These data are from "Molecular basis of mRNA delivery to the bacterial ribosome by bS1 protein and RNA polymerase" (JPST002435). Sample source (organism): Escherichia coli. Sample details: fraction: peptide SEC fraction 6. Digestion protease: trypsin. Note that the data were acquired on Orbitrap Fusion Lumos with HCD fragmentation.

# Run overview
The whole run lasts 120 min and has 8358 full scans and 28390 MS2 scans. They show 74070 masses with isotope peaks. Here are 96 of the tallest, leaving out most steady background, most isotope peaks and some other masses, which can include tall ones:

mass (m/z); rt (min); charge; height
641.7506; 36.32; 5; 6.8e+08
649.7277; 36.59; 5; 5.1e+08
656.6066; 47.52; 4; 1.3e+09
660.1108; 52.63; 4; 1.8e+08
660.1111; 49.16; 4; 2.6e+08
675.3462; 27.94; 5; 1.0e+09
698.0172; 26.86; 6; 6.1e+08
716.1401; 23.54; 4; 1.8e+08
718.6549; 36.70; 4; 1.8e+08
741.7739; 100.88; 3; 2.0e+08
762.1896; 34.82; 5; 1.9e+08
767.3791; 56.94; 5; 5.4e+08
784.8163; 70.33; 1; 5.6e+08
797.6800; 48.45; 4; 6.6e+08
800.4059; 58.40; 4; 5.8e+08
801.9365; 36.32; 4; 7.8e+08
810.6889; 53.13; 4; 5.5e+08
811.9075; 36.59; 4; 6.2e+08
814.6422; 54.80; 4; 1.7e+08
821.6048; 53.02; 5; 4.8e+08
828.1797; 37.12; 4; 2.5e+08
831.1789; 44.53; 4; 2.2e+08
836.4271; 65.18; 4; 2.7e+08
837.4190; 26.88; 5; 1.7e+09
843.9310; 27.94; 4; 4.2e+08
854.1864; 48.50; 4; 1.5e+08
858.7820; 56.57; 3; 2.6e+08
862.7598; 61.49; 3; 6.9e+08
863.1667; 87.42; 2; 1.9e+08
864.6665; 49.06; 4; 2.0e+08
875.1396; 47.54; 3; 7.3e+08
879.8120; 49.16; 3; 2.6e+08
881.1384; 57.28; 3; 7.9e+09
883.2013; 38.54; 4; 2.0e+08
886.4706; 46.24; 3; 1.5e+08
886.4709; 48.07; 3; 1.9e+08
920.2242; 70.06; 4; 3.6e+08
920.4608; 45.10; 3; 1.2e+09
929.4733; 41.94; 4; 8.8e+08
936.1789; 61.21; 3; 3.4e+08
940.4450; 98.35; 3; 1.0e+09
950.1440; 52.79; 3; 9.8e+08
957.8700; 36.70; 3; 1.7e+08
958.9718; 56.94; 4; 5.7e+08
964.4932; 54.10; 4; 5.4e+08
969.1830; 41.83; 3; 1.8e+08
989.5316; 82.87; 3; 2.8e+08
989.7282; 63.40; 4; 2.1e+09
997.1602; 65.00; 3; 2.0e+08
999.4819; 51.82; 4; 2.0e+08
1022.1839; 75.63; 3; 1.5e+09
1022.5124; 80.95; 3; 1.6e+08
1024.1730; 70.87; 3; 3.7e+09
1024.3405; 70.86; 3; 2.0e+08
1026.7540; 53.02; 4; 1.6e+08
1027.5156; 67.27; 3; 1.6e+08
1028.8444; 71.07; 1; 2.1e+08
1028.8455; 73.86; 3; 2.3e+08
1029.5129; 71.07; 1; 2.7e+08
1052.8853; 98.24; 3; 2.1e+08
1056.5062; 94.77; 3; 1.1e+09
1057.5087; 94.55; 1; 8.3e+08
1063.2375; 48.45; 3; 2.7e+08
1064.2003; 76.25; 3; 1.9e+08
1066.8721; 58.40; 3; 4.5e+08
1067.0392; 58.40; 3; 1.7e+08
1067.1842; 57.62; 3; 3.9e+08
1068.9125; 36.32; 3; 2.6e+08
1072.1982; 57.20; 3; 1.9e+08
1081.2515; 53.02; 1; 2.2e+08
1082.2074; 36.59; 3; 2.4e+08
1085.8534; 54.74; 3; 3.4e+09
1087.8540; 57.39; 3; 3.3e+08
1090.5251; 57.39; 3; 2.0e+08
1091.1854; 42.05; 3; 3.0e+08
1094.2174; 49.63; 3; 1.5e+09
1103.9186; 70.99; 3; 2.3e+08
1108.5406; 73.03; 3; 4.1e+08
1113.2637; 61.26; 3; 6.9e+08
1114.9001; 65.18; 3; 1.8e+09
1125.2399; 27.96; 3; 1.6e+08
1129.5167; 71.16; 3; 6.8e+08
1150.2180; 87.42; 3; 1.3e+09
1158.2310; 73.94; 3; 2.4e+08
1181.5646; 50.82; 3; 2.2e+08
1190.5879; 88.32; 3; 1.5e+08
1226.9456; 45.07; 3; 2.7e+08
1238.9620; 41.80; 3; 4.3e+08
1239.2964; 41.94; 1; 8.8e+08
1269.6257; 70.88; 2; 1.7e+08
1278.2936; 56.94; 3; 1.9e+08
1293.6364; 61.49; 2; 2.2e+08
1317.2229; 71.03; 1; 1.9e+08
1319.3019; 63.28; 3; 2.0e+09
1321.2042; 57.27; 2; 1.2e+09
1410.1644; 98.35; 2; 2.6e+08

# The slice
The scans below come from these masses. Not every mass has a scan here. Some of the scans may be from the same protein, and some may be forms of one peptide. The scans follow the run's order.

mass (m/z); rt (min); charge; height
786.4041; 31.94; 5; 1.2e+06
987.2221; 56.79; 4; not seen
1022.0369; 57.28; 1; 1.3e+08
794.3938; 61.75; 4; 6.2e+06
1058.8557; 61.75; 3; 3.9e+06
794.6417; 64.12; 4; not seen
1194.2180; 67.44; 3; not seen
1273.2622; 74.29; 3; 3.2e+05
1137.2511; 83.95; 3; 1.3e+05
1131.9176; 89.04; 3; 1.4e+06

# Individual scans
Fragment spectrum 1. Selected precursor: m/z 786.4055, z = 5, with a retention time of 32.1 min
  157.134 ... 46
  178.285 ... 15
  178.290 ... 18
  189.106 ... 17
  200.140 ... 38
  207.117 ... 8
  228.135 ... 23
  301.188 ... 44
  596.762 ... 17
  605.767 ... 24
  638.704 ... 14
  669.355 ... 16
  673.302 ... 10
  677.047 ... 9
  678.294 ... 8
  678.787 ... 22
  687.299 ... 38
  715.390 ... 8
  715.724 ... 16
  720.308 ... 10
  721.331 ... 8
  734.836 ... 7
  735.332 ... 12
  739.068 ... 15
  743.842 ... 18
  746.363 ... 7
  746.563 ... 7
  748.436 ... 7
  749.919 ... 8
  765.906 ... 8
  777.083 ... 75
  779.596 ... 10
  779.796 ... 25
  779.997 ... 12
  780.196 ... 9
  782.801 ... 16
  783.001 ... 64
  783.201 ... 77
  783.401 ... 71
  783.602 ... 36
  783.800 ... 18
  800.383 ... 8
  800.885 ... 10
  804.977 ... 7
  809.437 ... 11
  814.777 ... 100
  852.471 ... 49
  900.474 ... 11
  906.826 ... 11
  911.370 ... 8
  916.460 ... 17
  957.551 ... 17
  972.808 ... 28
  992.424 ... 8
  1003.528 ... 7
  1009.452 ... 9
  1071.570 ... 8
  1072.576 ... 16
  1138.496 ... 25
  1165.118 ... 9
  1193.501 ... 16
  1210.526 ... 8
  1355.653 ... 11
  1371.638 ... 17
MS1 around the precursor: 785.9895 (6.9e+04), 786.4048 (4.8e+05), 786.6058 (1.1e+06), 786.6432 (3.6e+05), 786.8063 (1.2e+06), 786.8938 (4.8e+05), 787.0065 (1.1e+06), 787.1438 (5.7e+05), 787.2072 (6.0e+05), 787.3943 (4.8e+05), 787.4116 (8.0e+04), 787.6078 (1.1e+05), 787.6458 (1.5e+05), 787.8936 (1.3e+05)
Assignments: y24^3 = 814.777, precursor-NH3^5 13C = 783.201, y23^3 = 777.083, precursor-NH3^5 13C2 = 783.401, precursor-NH3^5 = 783.001, y25^3 = 852.471, y3 = 301.188, internal LN-CO = 200.140, b12^2 = 687.299, precursor-NH3^5 13C3 = 783.602, b11^2 = 605.767, internal LN = 228.135, b12-NH3^2 = 678.787, b13^2 = 743.842, y19^2 = 957.551, b11-H2O^2 = 596.762, y21^3 13C = 715.724, b11-NH3 = 1193.501, precursor-H2O^5 = 782.801, y21^2 = 1072.576, y22^3 = 739.068, y19^3 = 638.704, b13-NH3^2 = 735.332, y26^3 = 906.826, b14^2 13C = 800.885, b9 = 1009.452, y20^3 = 677.047, y23^2 = 1165.118, b12-H2O^2 = 678.294, b11 = 1210.526, b14^2 = 800.383, b9-NH3 = 992.424, y21^3 = 715.390, y15^2 = 748.436, y16^2 = 804.977, b13-H2O^2 = 734.836
Leading candidate: QGQWHVSDASNYLLNADDPAHIALRPSATSLAQVPGK (90%)

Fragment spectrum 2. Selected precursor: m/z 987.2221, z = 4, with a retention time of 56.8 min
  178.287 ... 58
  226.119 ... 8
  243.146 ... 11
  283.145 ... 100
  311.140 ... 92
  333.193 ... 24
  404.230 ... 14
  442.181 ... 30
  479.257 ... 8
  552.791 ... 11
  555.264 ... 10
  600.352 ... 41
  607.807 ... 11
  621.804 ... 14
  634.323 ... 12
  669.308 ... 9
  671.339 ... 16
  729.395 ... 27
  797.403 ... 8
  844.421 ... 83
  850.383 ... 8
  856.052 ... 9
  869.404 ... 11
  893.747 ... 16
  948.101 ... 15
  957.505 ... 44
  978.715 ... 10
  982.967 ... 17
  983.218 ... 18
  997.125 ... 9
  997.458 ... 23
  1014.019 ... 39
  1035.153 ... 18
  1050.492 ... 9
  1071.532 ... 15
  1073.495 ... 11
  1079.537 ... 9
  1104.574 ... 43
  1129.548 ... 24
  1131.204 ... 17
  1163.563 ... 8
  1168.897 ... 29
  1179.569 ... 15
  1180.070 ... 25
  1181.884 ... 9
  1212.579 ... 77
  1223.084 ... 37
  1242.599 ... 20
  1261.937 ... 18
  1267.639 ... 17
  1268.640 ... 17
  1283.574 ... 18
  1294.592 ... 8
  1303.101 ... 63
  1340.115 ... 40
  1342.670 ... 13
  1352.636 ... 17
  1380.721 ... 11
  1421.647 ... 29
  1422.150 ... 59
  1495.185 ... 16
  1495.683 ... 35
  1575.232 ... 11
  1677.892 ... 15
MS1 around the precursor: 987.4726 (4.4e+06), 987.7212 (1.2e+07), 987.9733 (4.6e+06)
Assignments: a2 = 283.145, b2 = 311.140, y7 = 844.421, y31^3 = 1212.579, y22^2 = 1303.101, b24^2 13C = 1422.150, y8 = 957.505, y9 = 1104.574, y5 = 600.352, b23^2 = 1340.115, y17^2 = 1014.019, y21^2 = 1223.084, b25^2 13C = 1495.683, b3 = 442.181, b24^2 = 1421.647, y30^3 = 1168.897, y6 = 729.395, y20^2 13C = 1180.070, y2 = 333.193, b25^3 13C = 997.458, b10 = 1242.599, precursor-NH3^4 13C = 983.218, b22^2 = 1283.574, y10 13C = 1268.640, y29^3 = 1131.204, precursor-NH3^4 = 982.967, y10 = 1267.639, y23^2 = 1352.636, b11^2 = 671.339, b23^3 = 893.747, b25^2 = 1495.185, b24^3 = 948.101, y18^2 = 1071.532, y14 = 1677.892, y20^2 = 1179.569, b10^2 = 621.804, y3 = 404.230, y10^2 = 634.323, y9^2 = 552.791, y27^2 = 1575.232, y11 = 1380.721, internal NK = 243.146, b4 = 555.264, b9 = 1079.537, y27^3 = 1050.492, b22^3 = 856.052, b25^3 = 997.125, b5 = 669.308, y8^2 = 479.257, internal PQ = 226.119, b6 = 797.403, y22-NH3^2 = 1294.592
Leading candidate: YFMLNKPQGYVC[Carbamidomethyl]STDDPDHPTVLYFLDEPVAWK (99%)

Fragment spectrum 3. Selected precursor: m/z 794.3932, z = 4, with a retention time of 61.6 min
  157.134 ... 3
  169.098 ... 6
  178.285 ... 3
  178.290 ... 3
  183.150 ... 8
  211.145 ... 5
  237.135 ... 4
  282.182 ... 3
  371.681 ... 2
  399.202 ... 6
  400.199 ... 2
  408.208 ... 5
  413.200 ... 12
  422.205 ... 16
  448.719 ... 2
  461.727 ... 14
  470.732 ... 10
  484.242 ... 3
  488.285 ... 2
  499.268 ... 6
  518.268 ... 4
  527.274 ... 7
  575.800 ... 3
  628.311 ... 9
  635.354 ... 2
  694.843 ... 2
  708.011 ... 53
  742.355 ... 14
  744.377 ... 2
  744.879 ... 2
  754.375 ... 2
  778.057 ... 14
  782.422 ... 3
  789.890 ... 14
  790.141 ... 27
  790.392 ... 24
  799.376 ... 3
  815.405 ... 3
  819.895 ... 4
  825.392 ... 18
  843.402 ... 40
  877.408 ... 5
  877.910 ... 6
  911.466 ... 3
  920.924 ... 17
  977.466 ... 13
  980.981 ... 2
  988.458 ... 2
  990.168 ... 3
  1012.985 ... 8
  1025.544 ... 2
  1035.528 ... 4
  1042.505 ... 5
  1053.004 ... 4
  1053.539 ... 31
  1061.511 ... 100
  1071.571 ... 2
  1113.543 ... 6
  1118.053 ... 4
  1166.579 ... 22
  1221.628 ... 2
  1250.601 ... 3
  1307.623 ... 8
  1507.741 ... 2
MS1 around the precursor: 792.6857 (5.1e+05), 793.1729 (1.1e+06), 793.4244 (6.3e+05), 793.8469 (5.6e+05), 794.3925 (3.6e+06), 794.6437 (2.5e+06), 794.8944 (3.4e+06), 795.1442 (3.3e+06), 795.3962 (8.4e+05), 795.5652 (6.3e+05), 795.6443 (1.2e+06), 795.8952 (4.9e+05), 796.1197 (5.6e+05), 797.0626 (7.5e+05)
Assignments: y19^2 = 1061.511, y19^3 = 708.011, b7 = 843.402, b9 = 1053.539, precursor-NH3^4 = 790.141, precursor-NH3^4 13C = 790.392, y21^2 = 1166.579, b7-H2O = 825.392, y16^2 = 920.924, b7^2 = 422.205, b8-H2O^2 = 461.727, b6 = 742.355, y21^3 = 778.057, precursor-H2O^4 = 789.890, y17^2 = 977.466, b7-H2O^2 = 413.200, b8^2 = 470.732, b5 = 628.311, internal PL-CO = 183.150, y11 = 1307.623, y18^2 = 1012.985, b9^2 = 527.274, b4 = 499.268, internal PA = 169.098, y15^2 13C = 877.910, y9 = 1113.543, y15^2 = 877.408, internal PL = 211.145, y8 = 1042.505, y19-NH3^2 = 1053.004, b2 = 237.135, b9-H2O^2 = 518.268, y20^2 = 1118.053, y14^2 = 819.895, b9-H2O = 1035.528, y6 = 782.422, internal LPA = 282.182, internal PAISD = 484.242, y7 = 911.466, y10 = 1250.601, a7 = 815.405, b10^2 = 575.800, y5 = 635.354, a9 = 1025.544, b11 = 1221.628, y13^2 = 754.375, y4 = 488.285, b3 = 400.199, y13 = 1507.741, b6^2 = 371.681
Leading candidate: HVYVENTPLPAISDMSIGHAMEFFNNLK (99%)

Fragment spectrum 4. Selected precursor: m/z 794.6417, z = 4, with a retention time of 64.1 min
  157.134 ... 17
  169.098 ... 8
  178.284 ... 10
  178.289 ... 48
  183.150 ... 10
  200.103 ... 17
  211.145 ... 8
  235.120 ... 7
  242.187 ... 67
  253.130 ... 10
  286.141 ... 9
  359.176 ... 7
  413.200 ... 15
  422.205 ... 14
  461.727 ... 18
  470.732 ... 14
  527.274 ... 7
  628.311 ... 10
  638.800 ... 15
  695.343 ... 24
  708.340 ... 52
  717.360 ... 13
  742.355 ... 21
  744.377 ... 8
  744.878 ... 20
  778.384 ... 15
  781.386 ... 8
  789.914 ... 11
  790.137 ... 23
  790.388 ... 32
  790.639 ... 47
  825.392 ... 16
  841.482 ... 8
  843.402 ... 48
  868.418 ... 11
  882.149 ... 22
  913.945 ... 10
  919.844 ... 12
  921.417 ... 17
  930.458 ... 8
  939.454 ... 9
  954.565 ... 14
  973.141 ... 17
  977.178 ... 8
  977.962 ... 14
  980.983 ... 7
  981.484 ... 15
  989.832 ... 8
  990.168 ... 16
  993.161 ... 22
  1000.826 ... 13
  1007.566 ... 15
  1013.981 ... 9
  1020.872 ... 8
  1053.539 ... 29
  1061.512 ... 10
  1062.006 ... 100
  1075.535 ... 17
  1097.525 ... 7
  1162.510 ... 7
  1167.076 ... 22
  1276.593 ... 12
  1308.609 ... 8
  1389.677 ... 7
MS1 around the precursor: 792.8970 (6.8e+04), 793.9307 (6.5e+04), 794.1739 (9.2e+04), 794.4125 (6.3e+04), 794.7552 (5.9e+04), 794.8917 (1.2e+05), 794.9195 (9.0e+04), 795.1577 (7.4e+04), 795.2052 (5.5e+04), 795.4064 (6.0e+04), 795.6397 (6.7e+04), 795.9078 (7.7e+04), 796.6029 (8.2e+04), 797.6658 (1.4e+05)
Assignments: y19^2 = 1062.006, y2-H2O = 242.187, y19^3 = 708.340, b7 = 843.402, precursor-NH3^4 13C = 790.639, precursor-NH3^4 = 790.388, b9 = 1053.539, precursor-H2O^4 = 790.137, y21^2 = 1167.076, b6 = 742.355, b8-H2O^2 = 461.727, y16^2 = 921.417, b7-H2O = 825.392, b7-H2O^2 = 413.200, y21^3 = 778.384, b8^2 = 470.732, b7^2 = 422.205, y17^2 = 977.962, internal PL-CO = 183.150, b5 = 628.311, internal PL = 211.145, y11 = 1308.609, internal PA = 169.098, b9^2 = 527.274
Leading candidate: HVYVENTPLPAISDMSIGHAMEFFN[Deamidated]NLK (40%) / HVYVENTPLPAISDMSIGHAMEFFNN[Deamidated]LK (30%)
Localization is not certain.

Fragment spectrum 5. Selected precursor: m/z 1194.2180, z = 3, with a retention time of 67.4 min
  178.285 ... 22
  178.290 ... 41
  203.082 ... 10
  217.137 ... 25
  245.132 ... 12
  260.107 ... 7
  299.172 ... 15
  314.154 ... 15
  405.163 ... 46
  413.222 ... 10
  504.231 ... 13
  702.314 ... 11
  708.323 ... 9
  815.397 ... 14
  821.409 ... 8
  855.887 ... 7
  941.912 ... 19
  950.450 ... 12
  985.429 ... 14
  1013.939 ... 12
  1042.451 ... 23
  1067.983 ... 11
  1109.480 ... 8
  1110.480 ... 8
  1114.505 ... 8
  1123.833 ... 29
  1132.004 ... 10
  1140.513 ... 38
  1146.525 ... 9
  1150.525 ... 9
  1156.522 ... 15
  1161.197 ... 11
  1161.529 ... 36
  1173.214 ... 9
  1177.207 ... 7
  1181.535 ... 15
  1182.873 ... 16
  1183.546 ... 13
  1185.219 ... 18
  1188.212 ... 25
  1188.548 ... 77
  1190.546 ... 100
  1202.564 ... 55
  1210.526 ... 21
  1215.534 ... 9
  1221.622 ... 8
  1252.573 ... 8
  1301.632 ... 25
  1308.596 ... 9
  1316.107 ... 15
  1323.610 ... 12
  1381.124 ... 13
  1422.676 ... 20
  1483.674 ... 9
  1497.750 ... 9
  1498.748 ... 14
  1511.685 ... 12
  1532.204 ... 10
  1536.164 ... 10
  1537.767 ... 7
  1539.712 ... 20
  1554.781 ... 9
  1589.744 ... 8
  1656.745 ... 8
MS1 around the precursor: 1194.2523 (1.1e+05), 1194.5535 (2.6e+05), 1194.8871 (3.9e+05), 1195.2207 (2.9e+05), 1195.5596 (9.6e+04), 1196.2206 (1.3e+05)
Assignments: precursor-H2O^3 13C = 1188.548, precursor-H2O^3 = 1188.212, y10 = 1210.526, y12 = 1422.676, b7 = 815.397, y21^2 = 1183.546, b14 = 1511.685, y11 = 1323.610, b6 = 702.314, b11 = 1215.534, y9 13C = 1110.480, y9 = 1109.480
Leading candidate: EIEC[Carbamidomethyl]AVLGNDNPQASTC[Carbamidomethyl]GEIVLTSDFYAYDTK (90%)

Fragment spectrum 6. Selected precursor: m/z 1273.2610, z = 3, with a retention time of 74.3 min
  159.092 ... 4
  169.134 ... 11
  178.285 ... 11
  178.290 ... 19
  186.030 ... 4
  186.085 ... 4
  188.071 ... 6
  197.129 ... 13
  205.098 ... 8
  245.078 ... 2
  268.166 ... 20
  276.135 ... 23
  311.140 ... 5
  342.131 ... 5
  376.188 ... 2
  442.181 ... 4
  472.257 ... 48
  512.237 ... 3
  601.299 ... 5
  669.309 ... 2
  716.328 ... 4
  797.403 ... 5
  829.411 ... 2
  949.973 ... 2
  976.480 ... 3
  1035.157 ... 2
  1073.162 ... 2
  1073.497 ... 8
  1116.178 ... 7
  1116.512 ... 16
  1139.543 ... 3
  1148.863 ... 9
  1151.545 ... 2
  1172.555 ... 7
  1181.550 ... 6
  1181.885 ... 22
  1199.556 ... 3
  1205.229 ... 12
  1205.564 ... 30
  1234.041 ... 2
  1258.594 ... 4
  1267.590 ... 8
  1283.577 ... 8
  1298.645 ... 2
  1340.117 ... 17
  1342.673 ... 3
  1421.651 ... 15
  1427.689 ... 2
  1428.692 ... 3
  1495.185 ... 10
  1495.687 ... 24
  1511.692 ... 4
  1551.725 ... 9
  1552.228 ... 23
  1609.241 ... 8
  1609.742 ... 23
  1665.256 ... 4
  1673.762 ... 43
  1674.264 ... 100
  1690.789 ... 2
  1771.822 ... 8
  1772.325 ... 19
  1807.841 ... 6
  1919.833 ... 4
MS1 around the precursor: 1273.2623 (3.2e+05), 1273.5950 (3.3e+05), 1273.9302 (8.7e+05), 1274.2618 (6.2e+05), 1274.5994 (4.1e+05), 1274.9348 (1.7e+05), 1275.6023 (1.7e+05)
Relative to scan 2, this peptide measures about 128.10 Da lighter. Shared peaks include scan 2's b2, b3, b5, b6, b22^2, b23^2, b24^2 and b25^2. Moved by the same mass: that scan's y2 to 205.098 (y1 here), y3 to 276.135 (y2 here), y5 to 472.257 (y4 here), y6 to 601.299 (y5 here), y7 to 716.328 (y6 here).
Assignments: b28^2 13C = 1674.264, y4 = 472.257, b28^2 = 1673.762, b25^2 13C = 1495.687, b27^2 13C = 1609.742, b26^2 13C = 1552.228, y2 = 276.135, internal PVA = 268.166, b30^2 13C = 1772.325, b23^2 = 1340.117, b24^2 = 1421.651, b25^2 = 1495.185, b26^2 = 1551.725, b22^2 = 1283.577, b27^2 = 1609.241, precursor-NH3^3 = 1267.590, b30^2 = 1771.822, y1 = 205.098, b6 = 797.403, y5 = 601.299, b2 = 311.140, internal DEP = 342.131, b16 = 1919.833, b3 = 442.181, b28-NH3^2 = 1665.256, y6 = 716.328, imm W = 159.092, y8 = 976.480, y9 = 1139.543, y7 = 829.411, b21^2 = 1234.041, internal FLD = 376.188, y16^2 = 949.973, b5 = 669.309
Leading candidate: YFMLNKPQGYVC[Carbamidomethyl]STDDPDHPTVLYFLDEPVAW (90%)

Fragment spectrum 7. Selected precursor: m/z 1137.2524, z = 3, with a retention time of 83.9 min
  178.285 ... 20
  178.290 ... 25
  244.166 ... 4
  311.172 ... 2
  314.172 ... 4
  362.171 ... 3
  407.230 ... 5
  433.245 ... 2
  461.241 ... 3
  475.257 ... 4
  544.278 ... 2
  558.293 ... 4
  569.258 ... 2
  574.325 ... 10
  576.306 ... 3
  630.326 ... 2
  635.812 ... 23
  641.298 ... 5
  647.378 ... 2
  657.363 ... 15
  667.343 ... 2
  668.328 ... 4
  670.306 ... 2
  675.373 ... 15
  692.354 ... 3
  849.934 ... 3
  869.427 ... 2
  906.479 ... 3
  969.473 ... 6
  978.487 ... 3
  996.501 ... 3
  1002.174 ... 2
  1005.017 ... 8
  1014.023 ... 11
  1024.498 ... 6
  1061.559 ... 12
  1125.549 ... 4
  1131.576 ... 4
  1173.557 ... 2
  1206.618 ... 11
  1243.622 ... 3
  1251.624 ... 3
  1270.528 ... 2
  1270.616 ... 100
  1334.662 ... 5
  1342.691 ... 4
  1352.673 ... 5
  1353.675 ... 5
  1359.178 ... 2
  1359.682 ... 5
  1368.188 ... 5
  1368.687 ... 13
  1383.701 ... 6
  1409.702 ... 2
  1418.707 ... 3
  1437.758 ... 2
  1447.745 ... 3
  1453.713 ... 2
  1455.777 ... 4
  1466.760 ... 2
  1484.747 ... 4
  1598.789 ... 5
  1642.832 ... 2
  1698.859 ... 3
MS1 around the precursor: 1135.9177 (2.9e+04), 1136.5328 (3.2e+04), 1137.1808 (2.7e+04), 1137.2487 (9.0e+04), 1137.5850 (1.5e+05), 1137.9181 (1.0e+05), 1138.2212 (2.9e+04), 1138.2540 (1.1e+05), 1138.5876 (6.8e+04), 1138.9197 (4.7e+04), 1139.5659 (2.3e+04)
Assignments: y11 = 1270.616, y11^2 = 635.812, b6 = 675.373, b6-H2O = 657.363, y24^2 13C = 1368.687, y11-CH4SO = 1206.618, b5 = 574.325, y8 = 969.473, y12 = 1383.701, y14 = 1598.789, y24^2 = 1368.188, y5 = 641.298, y24-NH3^2 = 1359.682, y3 = 407.230, internal PENEVV = 668.328, b12 = 1342.691, y2 = 244.166, y13 = 1484.747, b3 = 314.172, b13 = 1455.777, precursor-NH3^3 = 1131.576, internal DVFL = 475.257, b4 = 461.241, b11 = 1243.622, b15 = 1698.859, y12^2 = 692.354, internal DVF = 362.171, y25^2 = 1418.707, y24-H2O^2 = 1359.178, internal PENEV = 569.258, internal PGFTNI = 630.326, y10 = 1173.557, b13-H2O = 1437.758, a6 = 647.378, a4 = 433.245, y25-H2O^2 = 1409.702
Leading candidate: VDVFLTPENEVVINEINTLPGFTNISM[Oxidation]YPK (99%)

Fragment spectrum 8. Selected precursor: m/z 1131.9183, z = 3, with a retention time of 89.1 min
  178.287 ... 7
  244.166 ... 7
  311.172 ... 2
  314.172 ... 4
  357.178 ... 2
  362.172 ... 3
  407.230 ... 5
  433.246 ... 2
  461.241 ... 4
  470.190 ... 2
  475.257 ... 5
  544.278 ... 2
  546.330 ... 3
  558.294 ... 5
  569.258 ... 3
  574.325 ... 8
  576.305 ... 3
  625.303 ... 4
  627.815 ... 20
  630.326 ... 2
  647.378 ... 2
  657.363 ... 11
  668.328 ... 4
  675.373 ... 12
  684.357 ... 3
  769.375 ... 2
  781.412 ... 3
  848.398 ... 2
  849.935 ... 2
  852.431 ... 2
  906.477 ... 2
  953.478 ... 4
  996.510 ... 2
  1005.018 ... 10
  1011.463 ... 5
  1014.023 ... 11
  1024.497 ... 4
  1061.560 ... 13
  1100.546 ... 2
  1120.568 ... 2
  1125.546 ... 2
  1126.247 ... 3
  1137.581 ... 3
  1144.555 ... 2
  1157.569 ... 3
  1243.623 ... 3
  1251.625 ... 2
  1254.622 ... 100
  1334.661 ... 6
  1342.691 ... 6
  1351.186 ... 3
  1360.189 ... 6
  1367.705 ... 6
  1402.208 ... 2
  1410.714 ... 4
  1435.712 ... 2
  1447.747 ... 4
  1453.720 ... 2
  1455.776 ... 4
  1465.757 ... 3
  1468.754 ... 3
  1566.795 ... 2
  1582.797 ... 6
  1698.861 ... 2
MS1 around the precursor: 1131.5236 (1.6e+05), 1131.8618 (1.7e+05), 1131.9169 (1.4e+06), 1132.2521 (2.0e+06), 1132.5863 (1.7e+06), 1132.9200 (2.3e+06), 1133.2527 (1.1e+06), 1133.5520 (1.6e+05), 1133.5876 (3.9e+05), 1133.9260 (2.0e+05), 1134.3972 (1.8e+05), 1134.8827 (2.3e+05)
Compared with scan 7, this peptide measures about 16.00 Da lighter. Shared peaks include scan 7's b5, b6, b11, b12, b13, b15, y2 and y3. Shifted by that mass, divided by the ion's charge: scan 7's y5 to 625.303, y8 to 953.478, y10 to 1157.569, y11 to 1254.622, y11^2 to 627.815.
Assignments: y11 = 1254.622, y11^2 = 627.815, b6 = 675.373, b6-H2O = 657.363, b5 = 574.325, y2 = 244.166, y14 = 1582.797, y24^2 = 1360.189, y12 = 1367.705, b12 = 1342.691, y3 = 407.230, internal DVFL = 475.257, y5 = 625.303, b13 = 1455.776, b3 = 314.172, b4 = 461.241, y8 = 953.478, y25^2 = 1410.714, internal PENEVV = 668.328, b11 = 1243.623, y13 = 1468.754, precursor-NH3^3 = 1126.247, internal PENEV = 569.258, internal DVF = 362.172, a5 = 546.330, y12^2 = 684.357, y24-H2O^2 = 1351.186, y10 = 1157.569, internal INE = 357.178, y25-NH3^2 = 1402.208, internal PGFTNI = 630.326, b10 = 1144.555, y9 = 1100.546, a4 = 433.246, a6 = 647.378, internal PENE = 470.190, y7 = 852.431, b15 = 1698.861
Leading candidate: VDVFLTPENEVVINEINTLPGFTNISMYPK (99%)

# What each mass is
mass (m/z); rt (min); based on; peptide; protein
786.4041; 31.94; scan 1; QGQWHVSDASNYLLNADDPAHIALRPSATSLAQVPGK; ddlA
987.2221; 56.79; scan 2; YFMLNKPQGYVC[Carbamidomethyl]STDDPDHPTVLYFLDEPVAWK; rsuA
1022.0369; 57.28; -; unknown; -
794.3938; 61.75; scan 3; HVYVENTPLPAISDMSIGHAMEFFNNLK; uvrA
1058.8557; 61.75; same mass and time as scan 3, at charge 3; HVYVENTPLPAISDMSIGHAMEFFNNLK; uvrA
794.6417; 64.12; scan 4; HVYVENTPLPAISDMSIGHAMEFFN[Deamidated]NLK (only a guess); uvrA, if the peptide is right
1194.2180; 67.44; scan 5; EIEC[Carbamidomethyl]AVLGNDNPQASTC[Carbamidomethyl]GEIVLTSDFYAYDTK; ddlA
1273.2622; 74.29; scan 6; YFMLNKPQGYVC[Carbamidomethyl]STDDPDHPTVLYFLDEPVAW; rsuA
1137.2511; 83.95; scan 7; VDVFLTPENEVVINEINTLPGFTNISM[Oxidation]YPK; ddlA
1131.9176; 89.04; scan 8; VDVFLTPENEVVINEINTLPGFTNISMYPK; ddlA

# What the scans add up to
- Scans 1, 5, 7 and 8: 3 peptides of D-alanine--D-alanine ligase A (ddlA, P0A6J9). These scans cover residues 46-82, 228-259 and 301-330 of its 364 residues.
- Scans 2 and 6: 2 peptides of Ribosomal small subunit pseudouridine synthase A (rsuA, P0AA45). These scans cover residues 62-94 of its 231 residues.